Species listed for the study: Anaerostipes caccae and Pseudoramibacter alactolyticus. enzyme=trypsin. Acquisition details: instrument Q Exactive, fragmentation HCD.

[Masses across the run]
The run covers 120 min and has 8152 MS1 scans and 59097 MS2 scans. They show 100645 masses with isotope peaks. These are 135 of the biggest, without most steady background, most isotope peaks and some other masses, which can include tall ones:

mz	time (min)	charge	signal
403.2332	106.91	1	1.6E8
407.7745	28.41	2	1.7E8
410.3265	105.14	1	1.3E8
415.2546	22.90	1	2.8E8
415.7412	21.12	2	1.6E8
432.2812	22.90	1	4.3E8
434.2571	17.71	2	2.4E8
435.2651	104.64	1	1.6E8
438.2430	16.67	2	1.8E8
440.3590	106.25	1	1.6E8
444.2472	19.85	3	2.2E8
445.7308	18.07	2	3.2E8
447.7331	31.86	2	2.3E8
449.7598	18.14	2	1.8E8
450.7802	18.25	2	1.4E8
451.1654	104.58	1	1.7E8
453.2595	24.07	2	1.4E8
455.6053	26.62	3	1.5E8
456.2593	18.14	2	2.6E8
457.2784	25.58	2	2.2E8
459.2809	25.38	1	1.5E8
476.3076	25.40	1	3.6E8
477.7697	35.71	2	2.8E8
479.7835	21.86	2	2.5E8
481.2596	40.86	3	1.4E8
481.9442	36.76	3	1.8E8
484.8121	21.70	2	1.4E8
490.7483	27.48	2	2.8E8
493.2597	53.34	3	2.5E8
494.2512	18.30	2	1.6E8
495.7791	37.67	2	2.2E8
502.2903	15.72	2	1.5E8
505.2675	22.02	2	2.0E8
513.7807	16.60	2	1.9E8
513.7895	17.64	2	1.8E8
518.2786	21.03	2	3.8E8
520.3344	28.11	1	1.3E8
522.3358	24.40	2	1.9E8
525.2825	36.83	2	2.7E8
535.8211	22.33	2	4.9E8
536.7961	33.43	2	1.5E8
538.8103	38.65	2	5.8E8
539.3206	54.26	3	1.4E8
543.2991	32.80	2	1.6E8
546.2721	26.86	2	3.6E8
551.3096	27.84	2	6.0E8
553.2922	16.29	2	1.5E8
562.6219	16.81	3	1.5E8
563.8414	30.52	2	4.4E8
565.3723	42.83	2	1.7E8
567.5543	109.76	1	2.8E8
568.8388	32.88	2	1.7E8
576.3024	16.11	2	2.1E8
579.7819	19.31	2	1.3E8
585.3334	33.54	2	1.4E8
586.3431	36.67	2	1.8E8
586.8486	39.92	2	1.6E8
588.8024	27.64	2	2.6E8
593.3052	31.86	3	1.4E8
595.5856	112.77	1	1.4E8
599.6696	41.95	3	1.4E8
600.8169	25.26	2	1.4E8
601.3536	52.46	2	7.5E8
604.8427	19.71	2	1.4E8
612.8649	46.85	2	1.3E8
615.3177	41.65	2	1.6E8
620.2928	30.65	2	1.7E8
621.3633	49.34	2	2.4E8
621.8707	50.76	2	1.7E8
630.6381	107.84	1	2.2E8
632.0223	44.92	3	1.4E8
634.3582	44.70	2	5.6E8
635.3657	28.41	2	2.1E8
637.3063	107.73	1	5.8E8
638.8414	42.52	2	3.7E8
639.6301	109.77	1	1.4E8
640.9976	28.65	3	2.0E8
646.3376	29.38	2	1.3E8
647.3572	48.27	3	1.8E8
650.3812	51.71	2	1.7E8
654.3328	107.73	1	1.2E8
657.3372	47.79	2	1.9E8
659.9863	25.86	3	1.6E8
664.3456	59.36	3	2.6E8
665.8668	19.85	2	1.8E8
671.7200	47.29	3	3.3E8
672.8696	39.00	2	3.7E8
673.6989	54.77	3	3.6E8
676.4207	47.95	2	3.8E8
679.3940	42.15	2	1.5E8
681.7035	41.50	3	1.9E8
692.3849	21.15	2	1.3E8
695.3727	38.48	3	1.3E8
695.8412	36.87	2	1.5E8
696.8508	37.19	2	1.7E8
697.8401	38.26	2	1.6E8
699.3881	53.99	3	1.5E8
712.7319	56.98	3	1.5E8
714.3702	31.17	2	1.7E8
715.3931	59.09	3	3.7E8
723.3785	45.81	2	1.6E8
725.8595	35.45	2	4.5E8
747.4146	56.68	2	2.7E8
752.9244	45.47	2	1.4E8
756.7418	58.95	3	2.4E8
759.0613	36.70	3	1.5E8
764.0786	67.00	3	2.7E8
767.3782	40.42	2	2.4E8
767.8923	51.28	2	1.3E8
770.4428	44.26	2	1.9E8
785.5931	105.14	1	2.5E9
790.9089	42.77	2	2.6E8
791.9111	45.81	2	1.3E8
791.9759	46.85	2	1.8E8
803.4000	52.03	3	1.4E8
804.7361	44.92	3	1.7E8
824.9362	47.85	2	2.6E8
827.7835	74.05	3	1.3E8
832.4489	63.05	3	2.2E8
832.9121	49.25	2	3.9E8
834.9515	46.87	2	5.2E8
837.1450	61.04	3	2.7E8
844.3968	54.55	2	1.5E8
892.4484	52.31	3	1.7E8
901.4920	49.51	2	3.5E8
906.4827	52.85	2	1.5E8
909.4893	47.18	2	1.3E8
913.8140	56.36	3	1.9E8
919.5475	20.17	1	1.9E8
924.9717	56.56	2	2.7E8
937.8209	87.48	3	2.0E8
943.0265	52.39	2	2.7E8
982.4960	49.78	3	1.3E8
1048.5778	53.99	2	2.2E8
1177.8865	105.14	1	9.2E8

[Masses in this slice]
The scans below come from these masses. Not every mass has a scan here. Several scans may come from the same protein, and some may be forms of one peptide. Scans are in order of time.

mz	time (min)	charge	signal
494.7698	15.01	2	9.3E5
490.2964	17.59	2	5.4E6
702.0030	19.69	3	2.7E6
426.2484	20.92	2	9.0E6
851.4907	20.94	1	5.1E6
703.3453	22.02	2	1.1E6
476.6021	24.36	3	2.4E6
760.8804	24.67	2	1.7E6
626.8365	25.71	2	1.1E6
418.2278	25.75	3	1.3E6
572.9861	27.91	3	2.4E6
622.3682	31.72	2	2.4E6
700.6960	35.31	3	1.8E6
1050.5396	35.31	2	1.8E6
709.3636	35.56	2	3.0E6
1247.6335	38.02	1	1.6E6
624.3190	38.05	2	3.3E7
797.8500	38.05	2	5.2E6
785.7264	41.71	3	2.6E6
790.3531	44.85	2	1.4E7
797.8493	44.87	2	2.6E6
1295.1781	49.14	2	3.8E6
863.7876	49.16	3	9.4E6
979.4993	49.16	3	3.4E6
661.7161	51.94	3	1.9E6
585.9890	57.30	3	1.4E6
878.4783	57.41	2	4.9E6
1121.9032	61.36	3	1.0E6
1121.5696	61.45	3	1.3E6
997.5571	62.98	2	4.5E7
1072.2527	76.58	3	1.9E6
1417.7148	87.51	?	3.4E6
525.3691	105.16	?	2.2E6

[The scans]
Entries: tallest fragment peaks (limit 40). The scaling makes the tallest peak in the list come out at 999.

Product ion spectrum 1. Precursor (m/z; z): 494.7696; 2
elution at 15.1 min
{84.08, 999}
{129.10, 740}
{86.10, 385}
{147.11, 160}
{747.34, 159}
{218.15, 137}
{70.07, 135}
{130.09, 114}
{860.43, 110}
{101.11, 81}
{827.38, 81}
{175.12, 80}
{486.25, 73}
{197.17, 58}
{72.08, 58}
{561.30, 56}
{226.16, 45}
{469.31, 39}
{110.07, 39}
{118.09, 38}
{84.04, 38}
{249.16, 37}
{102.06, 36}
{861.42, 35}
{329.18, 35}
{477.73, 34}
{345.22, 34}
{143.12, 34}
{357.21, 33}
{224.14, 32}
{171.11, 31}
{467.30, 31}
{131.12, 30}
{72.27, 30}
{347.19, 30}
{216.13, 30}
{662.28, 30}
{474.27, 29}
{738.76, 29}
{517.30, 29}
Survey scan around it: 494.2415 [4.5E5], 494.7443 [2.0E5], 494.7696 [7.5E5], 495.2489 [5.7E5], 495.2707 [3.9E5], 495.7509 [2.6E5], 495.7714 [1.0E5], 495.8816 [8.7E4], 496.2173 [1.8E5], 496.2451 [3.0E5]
Hits:
1. KIDDAVEAK: 0.99
From: Ribosome-recycling factor (frr, B0MD60, Anaerostipes caccae)
Labelled peaks:
147.11,y1+
218.15,y2+
347.19,y3+
517.30,y5+
747.34,y7+
860.43,y8+
357.21,b3+
129.10,y1-H2O+
130.09,y1-NH3+
329.18,y3-H2O+
101.11,a1+
486.25,precursor-NH3++
72.08,imm. V
84.04,imm. E-H2O
84.08,imm. K-NH3
86.10,imm. L/I
102.06,imm. E

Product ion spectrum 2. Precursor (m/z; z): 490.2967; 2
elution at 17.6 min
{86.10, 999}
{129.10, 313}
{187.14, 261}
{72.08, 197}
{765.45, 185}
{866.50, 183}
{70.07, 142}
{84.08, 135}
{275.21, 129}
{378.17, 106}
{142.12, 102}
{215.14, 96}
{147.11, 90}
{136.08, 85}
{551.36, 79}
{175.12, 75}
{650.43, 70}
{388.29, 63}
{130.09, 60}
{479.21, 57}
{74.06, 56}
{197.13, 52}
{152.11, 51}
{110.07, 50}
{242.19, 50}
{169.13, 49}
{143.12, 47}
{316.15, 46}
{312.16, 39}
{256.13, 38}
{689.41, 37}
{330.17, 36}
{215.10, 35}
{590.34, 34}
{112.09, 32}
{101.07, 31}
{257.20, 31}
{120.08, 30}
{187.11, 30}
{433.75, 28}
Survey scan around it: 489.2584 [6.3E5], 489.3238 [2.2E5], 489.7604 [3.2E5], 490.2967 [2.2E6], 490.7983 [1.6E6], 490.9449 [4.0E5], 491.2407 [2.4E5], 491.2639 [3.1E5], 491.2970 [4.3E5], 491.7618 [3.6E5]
Hits:
1. LTDVYIKK: 0.99
From: Ribosome-recycling factor (frr, B0MD60, Anaerostipes caccae)
Labelled peaks:
147.11,y1+
275.21,y2+
388.29,y3+
551.36,y4+
650.43,y5+
765.45,y6+
866.50,y7+
433.75,y7++
215.14,b2+
330.17,b3+
129.10,y1-H2O+
130.09,y1-NH3+
257.20,y2-H2O+
197.13,b2-H2O+
312.16,b3-H2O+
187.14,a2+
187.11,internal DV-CO
215.10,internal DV
242.19,internal IK
316.15,internal TDV
378.17,internal DVY
479.21,internal TDVY
72.08,imm. V
74.06,imm. T
84.08,imm. K-NH3
86.10,imm. L/I
136.08,imm. Y

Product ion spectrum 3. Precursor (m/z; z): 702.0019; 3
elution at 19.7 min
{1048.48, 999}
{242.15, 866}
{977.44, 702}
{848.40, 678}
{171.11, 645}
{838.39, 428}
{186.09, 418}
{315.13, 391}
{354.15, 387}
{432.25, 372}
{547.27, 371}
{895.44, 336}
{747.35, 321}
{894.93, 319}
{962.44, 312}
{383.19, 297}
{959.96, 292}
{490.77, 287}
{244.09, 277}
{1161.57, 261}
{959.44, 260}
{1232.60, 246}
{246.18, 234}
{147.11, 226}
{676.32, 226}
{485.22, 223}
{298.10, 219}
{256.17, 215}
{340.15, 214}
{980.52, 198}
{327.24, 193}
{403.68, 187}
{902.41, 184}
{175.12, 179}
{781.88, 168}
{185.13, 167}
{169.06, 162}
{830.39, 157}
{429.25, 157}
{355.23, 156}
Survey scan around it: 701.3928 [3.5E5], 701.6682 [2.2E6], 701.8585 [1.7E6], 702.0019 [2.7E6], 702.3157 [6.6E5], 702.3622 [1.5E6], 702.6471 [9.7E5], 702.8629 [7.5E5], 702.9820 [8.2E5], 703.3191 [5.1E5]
Hits:
1. ANELNDDQLKDQESEVQK as its M+1 isotope: 0.90
From: Ribosome-recycling factor (frr, B0MD60, Anaerostipes caccae)
Labelled peaks:
147.11,y1+
962.44,y8+
838.39,y14++
894.93,y15++
186.09,b2+
315.13,b3+
830.39,y7-NH3+
169.06,b2-NH3+
298.10,b3-NH3+

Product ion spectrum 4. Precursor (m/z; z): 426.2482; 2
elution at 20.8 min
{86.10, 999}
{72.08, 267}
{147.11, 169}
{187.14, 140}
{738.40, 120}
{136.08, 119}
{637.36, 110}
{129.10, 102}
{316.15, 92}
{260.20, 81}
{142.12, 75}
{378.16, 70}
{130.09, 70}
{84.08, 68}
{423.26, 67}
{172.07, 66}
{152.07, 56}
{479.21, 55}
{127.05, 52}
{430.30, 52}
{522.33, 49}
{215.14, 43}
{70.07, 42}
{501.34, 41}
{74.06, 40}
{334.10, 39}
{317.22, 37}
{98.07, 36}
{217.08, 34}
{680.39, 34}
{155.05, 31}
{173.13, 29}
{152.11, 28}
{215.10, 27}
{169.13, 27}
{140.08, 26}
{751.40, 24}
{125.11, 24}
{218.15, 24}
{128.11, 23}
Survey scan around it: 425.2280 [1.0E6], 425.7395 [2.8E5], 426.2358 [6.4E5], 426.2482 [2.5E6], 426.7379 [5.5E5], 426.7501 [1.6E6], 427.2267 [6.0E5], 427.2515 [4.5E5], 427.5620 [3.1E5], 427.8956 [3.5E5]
Against scan 2, this peptide measures about 128.10 Da lighter. Shared peaks include that scan's b2+ and y1+. Moved by the same mass: that scan's y3+ to 260.20 (y2+ here), y4+ to 423.26 (y3+ here), y5+ to 522.33 (y4+ here), y6+ to 637.36 (y5+ here), y7+ to 738.40 (y6+ here).
Hits:
1. LTDVYIK: 0.99
From: Ribosome-recycling factor (frr, B0MD60, Anaerostipes caccae)
Labelled peaks:
147.11,y1+
260.20,y2+
423.26,y3+
522.33,y4+
637.36,y5+
738.40,y6+
215.14,b2+
129.10,y1-H2O+
130.09,y1-NH3+
187.14,a2+
215.10,internal DV
217.08,internal TD
316.15,internal TDV
378.16,internal DVY
479.21,internal TDVY
72.08,imm. V
74.06,imm. T
84.08,imm. K-NH3
86.10,imm. L/I
136.08,imm. Y

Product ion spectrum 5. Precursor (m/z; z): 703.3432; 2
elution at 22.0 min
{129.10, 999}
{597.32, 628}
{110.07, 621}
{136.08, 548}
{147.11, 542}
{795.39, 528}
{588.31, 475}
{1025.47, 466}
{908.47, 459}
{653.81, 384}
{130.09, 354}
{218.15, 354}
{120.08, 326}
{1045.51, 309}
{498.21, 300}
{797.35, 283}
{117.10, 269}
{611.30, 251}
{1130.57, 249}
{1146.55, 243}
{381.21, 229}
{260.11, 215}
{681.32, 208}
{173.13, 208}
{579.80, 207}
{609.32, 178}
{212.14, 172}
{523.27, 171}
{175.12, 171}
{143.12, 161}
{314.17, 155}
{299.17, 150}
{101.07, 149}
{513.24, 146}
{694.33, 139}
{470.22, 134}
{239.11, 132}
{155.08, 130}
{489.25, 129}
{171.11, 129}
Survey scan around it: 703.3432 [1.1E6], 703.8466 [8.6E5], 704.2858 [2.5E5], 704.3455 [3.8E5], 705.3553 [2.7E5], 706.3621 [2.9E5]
Hits:
1. VC(cam)THIADIDYAK: 0.99
From: ABC transporter, ATP-binding protein (ANACAC_03662, B0MJ57, Anaerostipes caccae)
Labelled peaks:
147.11,y1+
218.15,y2+
381.21,y3+
609.32,y5+
795.39,y7+
908.47,y8+
1045.51,y9+
523.27,y9++
653.81,y11++
260.11,b2+
498.21,b4+
611.30,b5+
797.35,b7+
1025.47,b9+
513.24,b9++
129.10,y1-H2O+
130.09,y1-NH3+
470.22,a4+
694.33,precursor-H2O++
239.11,internal TH
110.07,imm. H
136.08,imm. Y

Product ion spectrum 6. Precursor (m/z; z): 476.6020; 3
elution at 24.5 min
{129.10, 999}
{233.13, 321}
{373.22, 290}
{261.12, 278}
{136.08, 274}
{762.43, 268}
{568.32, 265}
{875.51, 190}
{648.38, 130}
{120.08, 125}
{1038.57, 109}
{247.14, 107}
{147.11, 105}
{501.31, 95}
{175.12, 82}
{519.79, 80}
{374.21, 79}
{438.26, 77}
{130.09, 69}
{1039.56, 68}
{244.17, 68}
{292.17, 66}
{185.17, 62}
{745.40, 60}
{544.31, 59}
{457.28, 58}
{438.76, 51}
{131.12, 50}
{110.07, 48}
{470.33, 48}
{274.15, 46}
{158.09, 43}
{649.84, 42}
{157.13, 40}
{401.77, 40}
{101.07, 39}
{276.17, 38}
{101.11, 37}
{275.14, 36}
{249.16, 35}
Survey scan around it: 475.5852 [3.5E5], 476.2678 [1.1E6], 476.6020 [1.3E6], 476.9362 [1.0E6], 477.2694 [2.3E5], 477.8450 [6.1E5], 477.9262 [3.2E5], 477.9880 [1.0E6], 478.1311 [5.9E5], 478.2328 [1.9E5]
Hits:
1. KYPYINFKPTR as its M+1 isotope: 0.99
From: ABC transporter, ATP-binding protein (ANACAC_03662, B0MJ57, Anaerostipes caccae)
Labelled peaks:
175.12,y1+
276.17,y2+
373.22,y3+
501.31,y4+
648.38,y5+
762.43,y6+
875.51,y7+
438.26,y7++
1038.57,y8+
519.79,y8++
568.32,y9++
649.84,y10++
292.17,b2+
158.09,y1-NH3+
745.40,y6-NH3+
274.15,b2-H2O+
275.14,b2-NH3+
101.11,a1+
233.13,internal YP-CO
261.12,internal YP
120.08,imm. F
136.08,imm. Y

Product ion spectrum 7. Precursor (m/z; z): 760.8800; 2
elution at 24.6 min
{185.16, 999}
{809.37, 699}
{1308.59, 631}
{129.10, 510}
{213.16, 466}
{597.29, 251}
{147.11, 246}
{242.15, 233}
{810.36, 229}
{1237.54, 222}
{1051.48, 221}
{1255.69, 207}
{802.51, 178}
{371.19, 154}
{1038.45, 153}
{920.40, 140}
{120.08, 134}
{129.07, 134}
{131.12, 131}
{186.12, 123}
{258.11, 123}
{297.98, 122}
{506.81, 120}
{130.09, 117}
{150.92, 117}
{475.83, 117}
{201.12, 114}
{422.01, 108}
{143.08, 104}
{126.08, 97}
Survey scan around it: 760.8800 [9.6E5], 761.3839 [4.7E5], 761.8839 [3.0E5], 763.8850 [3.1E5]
Hits:
1. IVAGELEPDEGTYK: 0.90
From: ABC transporter, ATP-binding protein (ANACAC_03662, B0MJ57, Anaerostipes caccae)
Labelled peaks:
147.11,y1+
597.29,y5+
809.37,y7+
1051.48,y9+
1237.54,y11+
1308.59,y12+
213.16,b2+
129.10,y1-H2O+
130.09,y1-NH3+
920.40,y8-H2O+
185.16,a2+
129.07,internal AG
371.19,internal AGEL

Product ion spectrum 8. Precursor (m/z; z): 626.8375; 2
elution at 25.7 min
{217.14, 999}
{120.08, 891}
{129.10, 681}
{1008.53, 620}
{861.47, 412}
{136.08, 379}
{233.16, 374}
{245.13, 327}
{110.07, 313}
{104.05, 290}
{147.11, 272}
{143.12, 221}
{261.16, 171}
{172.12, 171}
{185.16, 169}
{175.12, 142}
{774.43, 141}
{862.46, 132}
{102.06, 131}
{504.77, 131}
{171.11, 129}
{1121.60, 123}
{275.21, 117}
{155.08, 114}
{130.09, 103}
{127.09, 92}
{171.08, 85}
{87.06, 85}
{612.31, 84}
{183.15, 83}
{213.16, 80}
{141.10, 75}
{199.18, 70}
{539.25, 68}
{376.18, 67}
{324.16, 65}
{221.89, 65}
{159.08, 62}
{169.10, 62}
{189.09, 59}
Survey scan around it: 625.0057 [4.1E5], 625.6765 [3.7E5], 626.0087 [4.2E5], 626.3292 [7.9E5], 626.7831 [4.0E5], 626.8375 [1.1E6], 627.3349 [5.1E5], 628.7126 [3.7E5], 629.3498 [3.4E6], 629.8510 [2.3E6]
Hits:
1. MLFSGEEALKK: 0.99
From: ABC transporter, ATP-binding protein (ANACAC_03662, B0MJ57, Anaerostipes caccae)
Labelled peaks:
147.11,y1+
275.21,y2+
774.43,y7+
861.47,y8+
1008.53,y9+
504.77,y9++
1121.60,y10+
245.13,b2+
129.10,y1-H2O+
130.09,y1-NH3+
217.14,a2+
233.16,internal LF-CO
261.16,internal LF
102.06,imm. E
104.05,imm. M
120.08,imm. F

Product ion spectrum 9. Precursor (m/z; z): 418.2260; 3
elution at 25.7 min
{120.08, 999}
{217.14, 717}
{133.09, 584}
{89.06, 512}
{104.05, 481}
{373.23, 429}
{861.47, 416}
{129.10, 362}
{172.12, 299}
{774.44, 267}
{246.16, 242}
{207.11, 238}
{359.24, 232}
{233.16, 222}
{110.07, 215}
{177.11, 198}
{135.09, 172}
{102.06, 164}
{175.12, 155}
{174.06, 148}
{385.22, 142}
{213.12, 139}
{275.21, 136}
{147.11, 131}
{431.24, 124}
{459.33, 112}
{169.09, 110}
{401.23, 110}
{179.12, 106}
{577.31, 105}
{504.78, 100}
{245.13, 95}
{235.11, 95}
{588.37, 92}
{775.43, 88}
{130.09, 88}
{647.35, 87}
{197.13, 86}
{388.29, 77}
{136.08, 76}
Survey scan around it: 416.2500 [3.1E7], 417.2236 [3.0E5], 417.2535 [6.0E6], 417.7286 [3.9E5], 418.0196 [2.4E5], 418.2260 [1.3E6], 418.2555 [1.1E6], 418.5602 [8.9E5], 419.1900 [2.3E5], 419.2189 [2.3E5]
The same neutral mass as scan 8, in a different charge state and at about the same time. Shared peaks include scan 8's b2+, y1+, y2+, y7+, y8+ and y9++.
Hits:
1. MLFSGEEALKK: 0.99
From: ABC transporter, ATP-binding protein (ANACAC_03662, B0MJ57, Anaerostipes caccae)
Labelled peaks:
147.11,y1+
275.21,y2+
388.29,y3+
459.33,y4+
588.37,y5+
774.44,y7+
861.47,y8+
431.24,y8++
504.78,y9++
245.13,b2+
129.10,y1-H2O+
130.09,y1-NH3+
217.14,a2+
207.11,internal FS-CO
235.11,internal FS
102.06,imm. E
104.05,imm. M
120.08,imm. F

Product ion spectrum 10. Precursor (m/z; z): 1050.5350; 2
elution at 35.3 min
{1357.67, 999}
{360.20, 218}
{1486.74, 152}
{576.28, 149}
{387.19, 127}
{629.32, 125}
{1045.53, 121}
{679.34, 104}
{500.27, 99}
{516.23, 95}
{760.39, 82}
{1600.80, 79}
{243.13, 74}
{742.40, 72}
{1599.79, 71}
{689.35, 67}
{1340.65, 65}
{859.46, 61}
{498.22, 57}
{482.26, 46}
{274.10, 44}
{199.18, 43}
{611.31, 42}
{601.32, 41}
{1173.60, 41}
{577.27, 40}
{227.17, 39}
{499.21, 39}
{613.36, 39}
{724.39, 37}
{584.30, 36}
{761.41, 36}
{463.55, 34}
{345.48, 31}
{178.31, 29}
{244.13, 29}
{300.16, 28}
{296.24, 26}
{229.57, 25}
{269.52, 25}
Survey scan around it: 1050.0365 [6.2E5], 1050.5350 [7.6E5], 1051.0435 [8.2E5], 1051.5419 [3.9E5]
Hits:
1. ILSGELEPSQGEVAITDGQR as its M+1 isotope: 0.99
From: ABC transporter, ATP-binding protein (ANACAC_03662, B0MJ57, Anaerostipes caccae)
Labelled peaks:
360.20,y3+
576.28,y5+
689.35,y6+
760.39,y7+
859.46,y8+
1045.53,y10+
1173.60,y11+
1357.67,y13+
679.34,y13++
1486.74,y14+
1599.79,y15+
227.17,b2+
500.27,b5+
613.36,b6+
742.40,b7+
1340.65,y13-NH3+
482.26,b5-H2O+
724.39,b7-H2O+
199.18,a2+
243.13,internal EL
274.10,internal SGE
300.16,internal GEL
387.19,internal LSGE
499.21,internal PSQGE

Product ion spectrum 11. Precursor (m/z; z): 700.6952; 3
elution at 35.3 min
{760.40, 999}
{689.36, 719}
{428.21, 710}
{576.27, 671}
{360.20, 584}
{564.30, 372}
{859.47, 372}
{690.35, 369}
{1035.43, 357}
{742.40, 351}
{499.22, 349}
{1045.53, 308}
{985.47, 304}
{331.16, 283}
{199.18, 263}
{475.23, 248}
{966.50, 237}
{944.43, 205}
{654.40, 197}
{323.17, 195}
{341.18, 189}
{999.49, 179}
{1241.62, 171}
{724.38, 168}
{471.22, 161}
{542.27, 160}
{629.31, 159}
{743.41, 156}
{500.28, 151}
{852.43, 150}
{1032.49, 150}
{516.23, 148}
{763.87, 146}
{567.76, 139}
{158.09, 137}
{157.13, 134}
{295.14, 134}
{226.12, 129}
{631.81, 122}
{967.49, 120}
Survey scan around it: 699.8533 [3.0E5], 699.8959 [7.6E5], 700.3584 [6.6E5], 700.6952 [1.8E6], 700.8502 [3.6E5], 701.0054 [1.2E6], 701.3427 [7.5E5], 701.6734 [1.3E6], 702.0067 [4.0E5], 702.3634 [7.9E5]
Hits:
1. ILSGELEPSQGEVAITDGQR as its M+1 isotope: 0.90
From: ABC transporter, ATP-binding protein (ANACAC_03662, B0MJ57, Anaerostipes caccae)
Labelled peaks:
360.20,y3+
475.23,y4+
576.27,y5+
689.36,y6+
760.40,y7+
859.47,y8+
1045.53,y10+
500.28,b5+
742.40,b7+
158.09,y1-NH3+
199.18,a2+
499.22,internal PSQGE

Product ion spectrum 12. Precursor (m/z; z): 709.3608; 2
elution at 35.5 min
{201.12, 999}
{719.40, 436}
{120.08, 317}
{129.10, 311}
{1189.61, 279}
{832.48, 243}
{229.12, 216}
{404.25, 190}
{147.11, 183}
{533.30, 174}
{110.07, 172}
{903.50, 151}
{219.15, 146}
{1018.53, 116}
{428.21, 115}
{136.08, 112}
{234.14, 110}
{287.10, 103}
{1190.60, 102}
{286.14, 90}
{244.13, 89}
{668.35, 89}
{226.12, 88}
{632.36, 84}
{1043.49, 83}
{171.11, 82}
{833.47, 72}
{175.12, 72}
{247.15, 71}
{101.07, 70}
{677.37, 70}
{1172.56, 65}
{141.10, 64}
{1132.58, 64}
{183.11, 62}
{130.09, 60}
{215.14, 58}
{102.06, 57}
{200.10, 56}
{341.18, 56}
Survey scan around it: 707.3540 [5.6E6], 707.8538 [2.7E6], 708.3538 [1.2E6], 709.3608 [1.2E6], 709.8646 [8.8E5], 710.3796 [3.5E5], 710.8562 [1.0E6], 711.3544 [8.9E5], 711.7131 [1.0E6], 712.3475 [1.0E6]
Hits:
1. DIGNDALSVEGLSK: 0.99
From: ABC transporter, ATP-binding protein (ANACAC_03662, B0MJ57, Anaerostipes caccae)
Labelled peaks:
147.11,y1+
234.14,y2+
404.25,y4+
533.30,y5+
632.36,y6+
719.40,y7+
832.48,y8+
903.50,y9+
1018.53,y10+
1132.58,y11+
1189.61,y12+
229.12,b2+
286.14,b3+
129.10,y1-H2O+
130.09,y1-NH3+
201.12,a2+
171.11,internal IG
287.10,internal GND
102.06,imm. E

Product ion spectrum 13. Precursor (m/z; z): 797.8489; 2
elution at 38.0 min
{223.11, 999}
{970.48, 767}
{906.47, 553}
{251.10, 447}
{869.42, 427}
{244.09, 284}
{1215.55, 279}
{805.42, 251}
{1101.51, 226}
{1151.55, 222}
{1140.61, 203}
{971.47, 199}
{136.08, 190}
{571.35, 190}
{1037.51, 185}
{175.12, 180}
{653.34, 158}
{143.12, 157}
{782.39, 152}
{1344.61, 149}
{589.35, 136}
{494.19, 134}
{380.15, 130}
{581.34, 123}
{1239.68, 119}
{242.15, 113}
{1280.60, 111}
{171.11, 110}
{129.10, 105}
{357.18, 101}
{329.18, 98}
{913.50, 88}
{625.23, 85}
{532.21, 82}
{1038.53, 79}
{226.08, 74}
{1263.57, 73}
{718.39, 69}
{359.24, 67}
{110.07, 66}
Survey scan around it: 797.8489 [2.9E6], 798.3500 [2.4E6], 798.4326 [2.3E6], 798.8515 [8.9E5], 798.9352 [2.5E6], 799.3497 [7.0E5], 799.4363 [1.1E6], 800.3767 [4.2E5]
Hits:
1. SYENMTSEFM(ox)AIR: 0.99
From: Ribosome-recycling factor (frr, B0MD60, Anaerostipes caccae)
Labelled peaks:
175.12,y1+
359.24,y3+
653.34,y5+
782.39,y6+
869.42,y7+
970.48,y8+
1101.51,y9+
1215.55,y10+
1344.61,y11+
251.10,b2+
380.15,b3+
494.19,b4+
625.23,b5+
589.35,y5-CH4SO+
718.39,y6-CH4SO+
805.42,y7-CH4SO+
906.47,y8-CH4SO+
1037.51,y9-CH4SO+
1151.55,y10-CH4SO+
1280.60,y11-CH4SO+
223.11,a2+
136.08,imm. Y
Likely interfering peptide: DAGIVGLGGAGFPTHVK [z=2] - b3+ 244.09, b4+ 357.18, y5+ 581.34, y9+ 913.50, y12+ 1140.61, y13+ 1239.68

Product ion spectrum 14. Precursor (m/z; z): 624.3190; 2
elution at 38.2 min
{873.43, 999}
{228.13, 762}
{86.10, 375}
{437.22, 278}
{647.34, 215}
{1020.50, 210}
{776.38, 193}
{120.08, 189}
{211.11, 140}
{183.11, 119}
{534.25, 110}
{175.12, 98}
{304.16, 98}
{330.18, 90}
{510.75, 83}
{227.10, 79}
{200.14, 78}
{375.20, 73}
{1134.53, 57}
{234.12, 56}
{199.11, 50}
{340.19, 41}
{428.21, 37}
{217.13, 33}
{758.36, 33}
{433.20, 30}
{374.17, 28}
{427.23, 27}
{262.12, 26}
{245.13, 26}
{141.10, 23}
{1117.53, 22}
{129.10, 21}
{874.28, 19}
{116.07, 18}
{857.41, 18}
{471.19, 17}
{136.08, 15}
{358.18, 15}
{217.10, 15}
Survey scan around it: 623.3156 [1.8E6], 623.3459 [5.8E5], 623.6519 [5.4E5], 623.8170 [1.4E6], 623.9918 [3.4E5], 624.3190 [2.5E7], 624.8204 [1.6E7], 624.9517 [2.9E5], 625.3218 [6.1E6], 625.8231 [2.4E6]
Hits:
1. LNFPELTEER: 0.99
From: Ribosome-recycling factor (frr, B0MD60, Anaerostipes caccae)
Labelled peaks:
175.12,y1+
304.16,y2+
433.20,y3+
534.25,y4+
647.34,y5+
776.38,y6+
873.43,y7+
437.22,y7++
1020.50,y8+
510.75,y8++
228.13,b2+
375.20,b3+
758.36,y6-H2O+
428.21,y7-H2O++
1117.53,y9-NH3+
211.11,b2-NH3+
358.18,b3-NH3+
200.14,a2+
199.11,internal PE-CO
217.13,internal FP-CO
227.10,internal PE
234.12,internal NF-CO
245.13,internal FP
262.12,internal NF
340.19,internal PEL
374.17,internal FPE
86.10,imm. L/I
120.08,imm. F

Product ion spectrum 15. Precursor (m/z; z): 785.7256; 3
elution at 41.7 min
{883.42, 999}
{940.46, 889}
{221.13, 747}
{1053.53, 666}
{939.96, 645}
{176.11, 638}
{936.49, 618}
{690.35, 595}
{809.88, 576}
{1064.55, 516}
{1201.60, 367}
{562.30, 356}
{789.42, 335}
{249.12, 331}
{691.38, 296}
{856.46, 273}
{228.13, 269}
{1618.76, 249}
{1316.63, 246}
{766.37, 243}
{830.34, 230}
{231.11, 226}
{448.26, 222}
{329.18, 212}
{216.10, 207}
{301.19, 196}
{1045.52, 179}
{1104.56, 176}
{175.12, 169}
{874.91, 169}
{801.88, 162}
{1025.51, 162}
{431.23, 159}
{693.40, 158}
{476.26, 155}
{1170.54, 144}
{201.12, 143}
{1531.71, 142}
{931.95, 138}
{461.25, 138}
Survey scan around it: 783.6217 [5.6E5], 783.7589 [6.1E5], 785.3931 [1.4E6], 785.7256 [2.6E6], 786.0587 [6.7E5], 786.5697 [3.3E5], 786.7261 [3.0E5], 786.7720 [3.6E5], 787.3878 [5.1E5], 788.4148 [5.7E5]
Hits:
1. FTGGLLFSSQDHQFVQTTANR as its M+1 isotope: 0.99
From: ABC transporter, ATP-binding protein (ANACAC_03662, B0MJ57, Anaerostipes caccae)
Labelled peaks:
175.12,y1+
461.25,y4+
562.30,y5+
690.35,y6+
789.42,y7+
936.49,y8+
1064.55,y9+
1201.60,y10+
1316.63,y11+
1531.71,y13+
766.37,y13++
1618.76,y14+
809.88,y14++
883.42,y15++
939.96,y16++
1053.53,y19++
249.12,b2+
476.26,b5+
874.91,y15-NH3++
231.11,b2-H2O+
221.13,a2+
448.26,a5+
216.10,internal SQ
228.13,internal VQ
329.18,internal VQT
940.46,y16++ 13C

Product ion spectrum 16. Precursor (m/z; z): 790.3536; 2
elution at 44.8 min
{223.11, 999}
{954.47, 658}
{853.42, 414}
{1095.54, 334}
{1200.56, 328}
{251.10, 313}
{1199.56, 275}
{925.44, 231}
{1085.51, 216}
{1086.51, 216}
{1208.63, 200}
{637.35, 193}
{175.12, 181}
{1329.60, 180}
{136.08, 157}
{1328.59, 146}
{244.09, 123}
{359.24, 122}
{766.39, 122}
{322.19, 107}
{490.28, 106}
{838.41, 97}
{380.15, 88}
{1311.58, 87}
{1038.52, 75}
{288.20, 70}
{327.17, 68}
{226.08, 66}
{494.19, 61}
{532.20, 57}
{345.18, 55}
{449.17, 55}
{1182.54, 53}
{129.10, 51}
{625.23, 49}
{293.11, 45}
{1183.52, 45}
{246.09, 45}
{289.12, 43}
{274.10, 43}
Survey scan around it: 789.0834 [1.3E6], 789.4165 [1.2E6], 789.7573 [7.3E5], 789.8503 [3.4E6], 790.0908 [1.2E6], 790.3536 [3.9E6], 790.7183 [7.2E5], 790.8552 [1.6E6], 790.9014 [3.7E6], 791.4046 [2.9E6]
Hits:
1. SYENMTSEFMAIR as its M+1 isotope: 0.99
From: Ribosome-recycling factor (frr, B0MD60, Anaerostipes caccae)
Labelled peaks:
175.12,y1+
288.20,y2+
359.24,y3+
490.28,y4+
637.35,y5+
766.39,y6+
853.42,y7+
954.47,y8+
1085.51,y9+
1199.56,y10+
1328.59,y11+
251.10,b2+
380.15,b3+
494.19,b4+
625.23,b5+
223.11,a2+
226.08,internal EN-H2O
244.09,internal EN
246.09,internal NM
293.11,internal YE
136.08,imm. Y
1086.51,y9+ 13C
1200.56,y10+ 13C
1329.60,y11+ 13C

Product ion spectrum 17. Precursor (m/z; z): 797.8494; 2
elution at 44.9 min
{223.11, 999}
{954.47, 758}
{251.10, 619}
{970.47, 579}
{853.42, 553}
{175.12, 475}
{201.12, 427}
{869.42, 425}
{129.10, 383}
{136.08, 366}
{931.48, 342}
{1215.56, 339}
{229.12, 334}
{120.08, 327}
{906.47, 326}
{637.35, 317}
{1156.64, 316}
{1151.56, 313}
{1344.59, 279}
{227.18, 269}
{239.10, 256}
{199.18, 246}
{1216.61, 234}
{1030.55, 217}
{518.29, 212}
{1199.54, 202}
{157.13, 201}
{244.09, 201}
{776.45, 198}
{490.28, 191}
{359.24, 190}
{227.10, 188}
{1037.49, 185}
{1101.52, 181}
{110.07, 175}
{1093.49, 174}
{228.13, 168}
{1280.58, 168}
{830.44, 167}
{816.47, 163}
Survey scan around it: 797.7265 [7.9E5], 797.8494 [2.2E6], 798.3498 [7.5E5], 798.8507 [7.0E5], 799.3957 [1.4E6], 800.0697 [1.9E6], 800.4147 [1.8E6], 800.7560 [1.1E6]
The same precursor as scan 13, but 7 min later. A modification may sit on another residue here, which would move the fragments between the two sites. Shared peaks include that scan's b2+, y1+, y3+, y9+, y10+ and y11+.
Hits:
1. SYENM(ox)TSEFMAIR: 0.99
From: Ribosome-recycling factor (frr, B0MD60, Anaerostipes caccae)
Labelled peaks:
175.12,y1+
359.24,y3+
490.28,y4+
637.35,y5+
853.42,y7+
954.47,y8+
1101.52,y9+
1215.56,y10+
1344.59,y11+
251.10,b2+
1151.56,y10-CH4SO+
223.11,a2+
244.09,internal EN
120.08,imm. F
136.08,imm. Y

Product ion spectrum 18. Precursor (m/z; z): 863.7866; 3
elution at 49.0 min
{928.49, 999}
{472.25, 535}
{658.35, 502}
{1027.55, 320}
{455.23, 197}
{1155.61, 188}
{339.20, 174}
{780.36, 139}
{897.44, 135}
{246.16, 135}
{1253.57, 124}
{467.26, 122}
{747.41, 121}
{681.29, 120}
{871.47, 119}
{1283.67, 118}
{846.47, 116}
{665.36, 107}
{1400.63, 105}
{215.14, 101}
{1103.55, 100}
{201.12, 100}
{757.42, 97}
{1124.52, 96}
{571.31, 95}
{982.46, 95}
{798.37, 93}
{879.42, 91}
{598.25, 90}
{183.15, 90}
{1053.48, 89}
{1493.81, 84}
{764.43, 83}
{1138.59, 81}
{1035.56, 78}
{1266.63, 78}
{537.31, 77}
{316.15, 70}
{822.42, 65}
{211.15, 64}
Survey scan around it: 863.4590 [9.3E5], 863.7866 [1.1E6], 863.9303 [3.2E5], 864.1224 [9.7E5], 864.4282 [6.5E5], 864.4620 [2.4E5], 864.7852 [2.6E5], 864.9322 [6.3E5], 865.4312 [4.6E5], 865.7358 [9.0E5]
Hits:
1. VTVDYYGVPTPIQQVGNVSVPEAR as its M+1 isotope: 0.99
From: Ribosome-recycling factor (frr, B0MD60, Anaerostipes caccae)
Labelled peaks:
246.16,y2+
472.25,y4+
658.35,y6+
757.42,y7+
871.47,y8+
928.49,y9+
1027.55,y10+
1155.61,y11+
1283.67,y12+
1493.81,y14+
747.41,y14++
201.12,b2+
798.37,b7+
897.44,b8+
455.23,y4-NH3+
1138.59,y11-NH3+
1266.63,y12-NH3+
780.36,b7-H2O+
879.42,b8-H2O+
183.15,internal PI-CO
211.15,internal PI
316.15,internal TVD
339.20,internal PIQ
467.26,internal PIQQ
537.31,internal PTPIQ
665.36,internal PTPIQQ

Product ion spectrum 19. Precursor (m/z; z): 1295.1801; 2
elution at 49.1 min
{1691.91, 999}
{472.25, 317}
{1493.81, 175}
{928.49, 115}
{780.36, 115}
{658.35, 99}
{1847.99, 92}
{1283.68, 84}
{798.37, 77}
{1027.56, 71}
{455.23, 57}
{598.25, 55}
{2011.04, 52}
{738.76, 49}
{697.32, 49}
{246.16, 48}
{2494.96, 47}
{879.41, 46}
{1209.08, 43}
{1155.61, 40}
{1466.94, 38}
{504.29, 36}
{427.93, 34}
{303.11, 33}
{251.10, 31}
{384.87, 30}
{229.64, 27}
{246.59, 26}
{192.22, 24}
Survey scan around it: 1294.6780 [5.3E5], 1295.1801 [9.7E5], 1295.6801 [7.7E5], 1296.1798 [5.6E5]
Hits:
1. VTVDYYGVPTPIQQVGNVSVPEAR as its M+1 isotope: 0.99
From: Ribosome-recycling factor (frr, B0MD60, Anaerostipes caccae)
Labelled peaks:
246.16,y2+
472.25,y4+
658.35,y6+
928.49,y9+
1027.56,y10+
1155.61,y11+
1283.68,y12+
1493.81,y14+
1691.91,y16+
1847.99,y18+
2011.04,y19+
798.37,b7+
455.23,y4-NH3+
780.36,b7-H2O+
879.41,b8-H2O+

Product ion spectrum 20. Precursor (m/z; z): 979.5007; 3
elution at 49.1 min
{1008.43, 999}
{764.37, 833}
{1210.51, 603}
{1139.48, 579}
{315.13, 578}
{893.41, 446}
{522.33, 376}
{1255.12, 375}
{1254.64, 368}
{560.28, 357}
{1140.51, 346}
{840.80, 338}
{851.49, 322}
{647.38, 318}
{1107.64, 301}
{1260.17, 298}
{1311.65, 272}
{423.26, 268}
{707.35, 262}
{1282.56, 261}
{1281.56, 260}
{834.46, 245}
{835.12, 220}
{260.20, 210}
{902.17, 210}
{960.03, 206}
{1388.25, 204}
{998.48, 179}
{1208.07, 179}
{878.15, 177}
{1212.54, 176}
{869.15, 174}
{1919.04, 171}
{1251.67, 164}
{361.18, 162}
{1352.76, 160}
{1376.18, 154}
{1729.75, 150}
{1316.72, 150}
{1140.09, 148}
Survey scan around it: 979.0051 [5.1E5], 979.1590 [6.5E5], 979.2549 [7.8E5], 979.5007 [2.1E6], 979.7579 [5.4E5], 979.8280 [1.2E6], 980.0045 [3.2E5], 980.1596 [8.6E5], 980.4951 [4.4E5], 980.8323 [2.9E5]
Relative to scan 4, the neutral mass is about 2085.00 Da heavier. The peaks in common include scan 4's y2+, y3+ and y4+.
Hits:
1. ANELN(deam)DDQLKDQESEVQKLTDVYIK: 0.55
2. ANELNDDQLKDQESEVQKLTDVYIK as its M+1 isotope: 0.35
Deamidation and a 13C precursor both add about 1 Da.
From: Ribosome-recycling factor (frr, B0MD60, Anaerostipes caccae)
Labelled peaks (best match):
260.20,y2+
423.26,y3+
522.33,y4+
851.49,y7+
1107.64,y9+
1140.09,y19++
1255.12,y21++
1311.65,y22++
1376.18,y23++
315.13,b3+
1208.07,b21++
834.46,y7-NH3+

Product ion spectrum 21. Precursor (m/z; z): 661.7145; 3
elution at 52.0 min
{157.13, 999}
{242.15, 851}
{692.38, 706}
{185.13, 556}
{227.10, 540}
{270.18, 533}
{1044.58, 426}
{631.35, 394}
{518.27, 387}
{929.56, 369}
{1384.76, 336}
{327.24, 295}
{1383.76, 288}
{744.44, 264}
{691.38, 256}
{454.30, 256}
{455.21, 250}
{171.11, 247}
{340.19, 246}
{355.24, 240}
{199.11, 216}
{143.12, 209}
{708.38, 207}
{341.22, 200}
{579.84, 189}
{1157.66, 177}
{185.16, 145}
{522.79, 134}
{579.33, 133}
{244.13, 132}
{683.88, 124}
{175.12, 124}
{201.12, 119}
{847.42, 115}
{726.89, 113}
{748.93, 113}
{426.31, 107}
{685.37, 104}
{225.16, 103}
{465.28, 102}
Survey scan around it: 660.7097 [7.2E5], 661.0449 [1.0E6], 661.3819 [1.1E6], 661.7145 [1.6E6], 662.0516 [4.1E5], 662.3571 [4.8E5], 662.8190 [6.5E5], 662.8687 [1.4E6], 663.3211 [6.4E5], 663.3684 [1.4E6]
Hits: none found

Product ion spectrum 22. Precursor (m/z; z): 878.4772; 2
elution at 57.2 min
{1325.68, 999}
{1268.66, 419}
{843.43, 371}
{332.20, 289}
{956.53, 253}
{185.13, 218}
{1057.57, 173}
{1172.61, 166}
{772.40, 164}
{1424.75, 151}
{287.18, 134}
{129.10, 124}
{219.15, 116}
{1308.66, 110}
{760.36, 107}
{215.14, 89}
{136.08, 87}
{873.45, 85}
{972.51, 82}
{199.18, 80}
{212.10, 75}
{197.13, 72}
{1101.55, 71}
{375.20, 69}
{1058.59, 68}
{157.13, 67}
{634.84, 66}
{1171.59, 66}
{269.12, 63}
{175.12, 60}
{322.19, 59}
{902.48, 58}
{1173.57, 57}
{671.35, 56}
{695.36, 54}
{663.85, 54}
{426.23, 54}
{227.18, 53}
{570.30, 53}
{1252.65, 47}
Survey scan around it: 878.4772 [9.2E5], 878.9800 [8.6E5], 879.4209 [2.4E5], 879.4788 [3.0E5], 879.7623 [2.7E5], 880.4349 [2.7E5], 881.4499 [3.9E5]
Hits:
1. IAFVGPNTLATTTFFR: 0.99
From: ABC transporter, ATP-binding protein (ANACAC_03662, B0MJ57, Anaerostipes caccae)
Labelled peaks:
175.12,y1+
322.19,y2+
570.30,y4+
671.35,y5+
772.40,y6+
843.43,y7+
956.53,y8+
1057.57,y9+
1268.66,y11+
634.84,y11++
1325.68,y12+
1424.75,y13+
185.13,b2+
332.20,b3+
1308.66,y12-NH3+
157.13,a2+
197.13,internal TL-H2O
212.10,internal PN
215.14,internal TL
269.12,internal GPN
375.20,internal AFVG
426.23,internal PNTL

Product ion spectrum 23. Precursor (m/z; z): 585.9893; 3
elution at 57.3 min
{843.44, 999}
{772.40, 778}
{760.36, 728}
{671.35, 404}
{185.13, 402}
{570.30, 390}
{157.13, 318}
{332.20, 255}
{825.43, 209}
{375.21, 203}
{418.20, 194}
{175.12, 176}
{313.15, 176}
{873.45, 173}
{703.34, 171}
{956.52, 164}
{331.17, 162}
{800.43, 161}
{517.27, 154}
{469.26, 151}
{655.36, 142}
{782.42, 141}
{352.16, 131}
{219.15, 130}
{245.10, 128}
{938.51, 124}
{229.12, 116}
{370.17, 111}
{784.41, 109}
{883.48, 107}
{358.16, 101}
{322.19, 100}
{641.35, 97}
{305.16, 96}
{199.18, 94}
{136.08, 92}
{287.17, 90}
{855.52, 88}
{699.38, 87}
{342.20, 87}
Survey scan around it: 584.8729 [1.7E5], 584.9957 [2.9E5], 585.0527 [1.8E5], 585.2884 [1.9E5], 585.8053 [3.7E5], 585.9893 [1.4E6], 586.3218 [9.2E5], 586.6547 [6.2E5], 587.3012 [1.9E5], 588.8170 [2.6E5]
Same neutral mass as scan 22, in a different charge state and at about the same time. The peaks in common include scan 22's b3+, y1+, y2+, y4+, y5+, y6+, y7+ and y8+.
Hits:
1. IAFVGPNTLATTTFFR: 0.99
From: ABC transporter, ATP-binding protein (ANACAC_03662, B0MJ57, Anaerostipes caccae)
Labelled peaks:
175.12,y1+
322.19,y2+
469.26,y3+
570.30,y4+
671.35,y5+
772.40,y6+
843.44,y7+
956.52,y8+
185.13,b2+
332.20,b3+
699.38,b7+
800.43,b8+
305.16,y2-NH3+
825.43,y7-H2O+
938.51,y8-H2O+
782.42,b8-H2O+
157.13,a2+
313.15,internal PNT
370.17,internal GPNT

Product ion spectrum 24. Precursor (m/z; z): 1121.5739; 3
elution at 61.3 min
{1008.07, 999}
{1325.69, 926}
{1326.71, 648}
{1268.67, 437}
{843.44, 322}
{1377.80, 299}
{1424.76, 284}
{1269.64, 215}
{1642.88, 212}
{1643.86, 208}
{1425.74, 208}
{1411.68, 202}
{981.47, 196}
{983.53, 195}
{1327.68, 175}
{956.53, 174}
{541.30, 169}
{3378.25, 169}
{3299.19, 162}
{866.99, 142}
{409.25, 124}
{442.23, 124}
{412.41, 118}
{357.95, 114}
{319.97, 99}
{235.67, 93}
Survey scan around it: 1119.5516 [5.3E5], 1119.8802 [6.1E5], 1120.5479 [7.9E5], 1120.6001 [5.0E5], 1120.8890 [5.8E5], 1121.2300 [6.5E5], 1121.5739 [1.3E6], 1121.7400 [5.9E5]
Hits:
1. VLDNVSFTM(ox)NPEDKIAFVGPNTLATTTFFR as its M+1 isotope: 0.75
2. VLDNVSFTM(ox)N(deam)PEDKIAFVGPNTLATTTFFR: 0.10
3. VLDNVSFTMNP(ox)EDKIAFVGPNTLATTTFFR as its M+1 isotope: 0.05
From: ABC transporter, ATP-binding protein (ANACAC_03662, B0MJ57, Anaerostipes caccae)
Labelled peaks (best match):
843.44,y7+
956.53,y8+
1268.67,y11+
1325.69,y12+
1424.76,y13+
1642.88,y15+
442.23,b4+
541.30,b5+

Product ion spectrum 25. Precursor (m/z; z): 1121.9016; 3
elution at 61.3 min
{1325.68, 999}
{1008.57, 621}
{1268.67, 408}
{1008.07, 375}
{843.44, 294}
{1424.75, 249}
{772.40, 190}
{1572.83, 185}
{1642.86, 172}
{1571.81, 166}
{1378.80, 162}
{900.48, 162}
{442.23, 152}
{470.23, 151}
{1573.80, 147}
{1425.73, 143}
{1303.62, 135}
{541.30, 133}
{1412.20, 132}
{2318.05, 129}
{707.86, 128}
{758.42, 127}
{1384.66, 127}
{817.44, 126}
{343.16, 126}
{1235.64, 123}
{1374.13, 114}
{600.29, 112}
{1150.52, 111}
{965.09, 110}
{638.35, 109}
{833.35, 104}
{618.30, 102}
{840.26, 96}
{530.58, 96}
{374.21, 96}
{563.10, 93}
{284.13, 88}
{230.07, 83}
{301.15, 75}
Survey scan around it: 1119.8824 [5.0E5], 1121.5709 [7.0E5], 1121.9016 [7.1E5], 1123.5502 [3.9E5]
Hits:
1. VLDNVSFTM(ox)NPEDKIAFVGPNTLATTTFFR as its M+2 isotope: 0.80
2. VLDNVSFTMNP(ox)EDKIAFVGPNTLATTTFFR as its M+2 isotope: 0.05
Same sequence; the site is what is uncertain.
From: ABC transporter, ATP-binding protein (ANACAC_03662, B0MJ57, Anaerostipes caccae)
Labelled peaks (best match):
772.40,y6+
843.44,y7+
1268.67,y11+
1325.68,y12+
1424.75,y13+
1571.81,y14+
1642.86,y15+
442.23,b4+
541.30,b5+
301.15,internal NVS
343.16,internal LDN

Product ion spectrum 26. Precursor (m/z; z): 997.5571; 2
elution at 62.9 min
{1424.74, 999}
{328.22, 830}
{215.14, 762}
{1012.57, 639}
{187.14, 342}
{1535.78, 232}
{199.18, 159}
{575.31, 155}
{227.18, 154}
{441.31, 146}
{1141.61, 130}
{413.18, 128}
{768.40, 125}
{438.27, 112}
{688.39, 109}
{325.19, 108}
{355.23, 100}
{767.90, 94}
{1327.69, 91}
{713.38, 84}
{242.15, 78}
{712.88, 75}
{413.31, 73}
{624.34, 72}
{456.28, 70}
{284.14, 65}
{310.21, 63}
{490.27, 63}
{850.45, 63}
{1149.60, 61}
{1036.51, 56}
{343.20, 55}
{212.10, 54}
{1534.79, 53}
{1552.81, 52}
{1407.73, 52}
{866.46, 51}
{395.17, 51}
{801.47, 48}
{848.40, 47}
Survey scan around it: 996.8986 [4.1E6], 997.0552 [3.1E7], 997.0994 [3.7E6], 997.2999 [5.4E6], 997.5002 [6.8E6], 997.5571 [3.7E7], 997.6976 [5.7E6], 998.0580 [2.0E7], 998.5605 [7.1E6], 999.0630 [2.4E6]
Hits:
1. TILIQPWEPNLLGEIEK as its M+1 isotope: 0.99
From: Ribosome-recycling factor (frr, B0MD60, Anaerostipes caccae)
Labelled peaks:
575.31,y5+
688.39,y6+
801.47,y7+
1012.57,y9+
1141.61,y10+
1327.69,y11+
1424.74,y12+
712.88,y12++
1552.81,y13+
215.14,b2+
328.22,b3+
441.31,b4+
1534.79,y13-H2O+
1535.78,y13-NH3+
767.90,y13-H2O++
310.21,b3-H2O+
187.14,a2+
413.31,a4+
199.18,internal IL-CO
212.10,internal PN
227.18,internal IL
242.15,internal IQ
284.14,internal PW
325.19,internal PNL
355.23,internal LIQ
395.17,internal PWE-H2O
413.18,internal PWE
438.27,internal PNLL
713.38,y12++ 13C
768.40,y13-H2O++ 13C

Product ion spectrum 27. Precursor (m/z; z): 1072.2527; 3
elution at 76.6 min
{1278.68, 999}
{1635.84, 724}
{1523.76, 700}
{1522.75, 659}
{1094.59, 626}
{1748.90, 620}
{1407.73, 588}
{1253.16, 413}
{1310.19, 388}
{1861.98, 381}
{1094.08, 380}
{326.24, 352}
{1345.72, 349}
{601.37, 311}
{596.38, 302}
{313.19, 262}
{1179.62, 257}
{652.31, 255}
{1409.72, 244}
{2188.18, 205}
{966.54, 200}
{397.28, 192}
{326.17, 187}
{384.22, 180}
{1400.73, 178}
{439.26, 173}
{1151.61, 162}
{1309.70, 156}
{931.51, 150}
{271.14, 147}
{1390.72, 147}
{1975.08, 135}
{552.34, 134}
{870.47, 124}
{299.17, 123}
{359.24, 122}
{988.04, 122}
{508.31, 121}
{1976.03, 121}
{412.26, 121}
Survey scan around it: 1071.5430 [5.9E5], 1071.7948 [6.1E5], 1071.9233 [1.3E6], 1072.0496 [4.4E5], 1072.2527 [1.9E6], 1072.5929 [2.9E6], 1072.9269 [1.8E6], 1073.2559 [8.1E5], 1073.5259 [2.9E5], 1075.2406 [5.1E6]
Hits: unidentified

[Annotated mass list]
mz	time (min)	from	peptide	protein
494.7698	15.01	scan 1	KIDDAVEAK	frr
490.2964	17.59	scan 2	LTDVYIKK	frr
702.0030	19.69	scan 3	ANELNDDQLKDQESEVQK as its M+1 isotope	frr
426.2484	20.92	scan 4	LTDVYIK	frr
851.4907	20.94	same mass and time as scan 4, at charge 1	LTDVYIK	frr
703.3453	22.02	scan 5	VC(cam)THIADIDYAK	ABC transporter, ATP-binding protein (B0MJ57)
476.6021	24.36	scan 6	KYPYINFKPTR as its M+1 isotope	ABC transporter, ATP-binding protein (B0MJ57)
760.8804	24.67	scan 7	IVAGELEPDEGTYK	ABC transporter, ATP-binding protein (B0MJ57)
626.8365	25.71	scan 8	MLFSGEEALKK	ABC transporter, ATP-binding protein (B0MJ57)
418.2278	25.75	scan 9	MLFSGEEALKK	ABC transporter, ATP-binding protein (B0MJ57)
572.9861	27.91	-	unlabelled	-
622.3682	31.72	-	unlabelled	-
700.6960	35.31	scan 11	ILSGELEPSQGEVAITDGQR as its M+1 isotope	ABC transporter, ATP-binding protein (B0MJ57)
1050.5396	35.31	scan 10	ILSGELEPSQGEVAITDGQR as its M+1 isotope	ABC transporter, ATP-binding protein (B0MJ57)
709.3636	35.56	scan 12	DIGNDALSVEGLSK	ABC transporter, ATP-binding protein (B0MJ57)
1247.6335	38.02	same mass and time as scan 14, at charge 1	LNFPELTEER	frr
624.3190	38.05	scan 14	LNFPELTEER	frr
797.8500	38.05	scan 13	SYENMTSEFM(ox)AIR	frr
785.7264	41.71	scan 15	FTGGLLFSSQDHQFVQTTANR as its M+1 isotope	ABC transporter, ATP-binding protein (B0MJ57)
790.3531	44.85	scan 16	SYENMTSEFMAIR as its M+1 isotope	frr
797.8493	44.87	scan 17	SYENM(ox)TSEFMAIR	frr
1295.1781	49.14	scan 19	VTVDYYGVPTPIQQVGNVSVPEAR as its M+1 isotope	frr
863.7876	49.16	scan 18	VTVDYYGVPTPIQQVGNVSVPEAR as its M+1 isotope	frr
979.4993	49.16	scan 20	ANELN(deam)DDQLKDQESEVQKLTDVYIK (uncertain)	frr
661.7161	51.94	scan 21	unlabelled	-
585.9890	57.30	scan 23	IAFVGPNTLATTTFFR	ABC transporter, ATP-binding protein (B0MJ57)
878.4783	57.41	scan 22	IAFVGPNTLATTTFFR	ABC transporter, ATP-binding protein (B0MJ57)
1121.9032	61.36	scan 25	VLDNVSFTM(ox)NPEDKIAFVGPNTLATTTFFR as its M+2 isotope (site uncertain)	ABC transporter, ATP-binding protein (B0MJ57)
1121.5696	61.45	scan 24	VLDNVSFTM(ox)NPEDKIAFVGPNTLATTTFFR as its M+1 isotope (modification uncertain)	ABC transporter, ATP-binding protein (B0MJ57)
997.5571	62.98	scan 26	TILIQPWEPNLLGEIEK as its M+1 isotope	frr
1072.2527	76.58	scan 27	unlabelled	-
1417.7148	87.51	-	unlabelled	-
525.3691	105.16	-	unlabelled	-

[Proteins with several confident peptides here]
- Scans 1, 2, 3, 4, 13, 14, 16, 17, 18, 19, 20 and 26: 9 peptides of Ribosome-recycling factor (frr, B0MD60, Anaerostipes caccae). These scans cover residues 12-24, 36-76, 96-105 and 141-174 of its 181 residues.
- Scans 5, 6, 7, 8, 9, 10, 11, 12, 15, 22, 23, 24 and 25: 9 peptides of ABC transporter, ATP-binding protein (ANACAC_03662, B0MJ57, Anaerostipes caccae). These scans cover residues 46-65, 218-229, 303-327, 334-377, 424-434 and 483-503 of its 541 residues.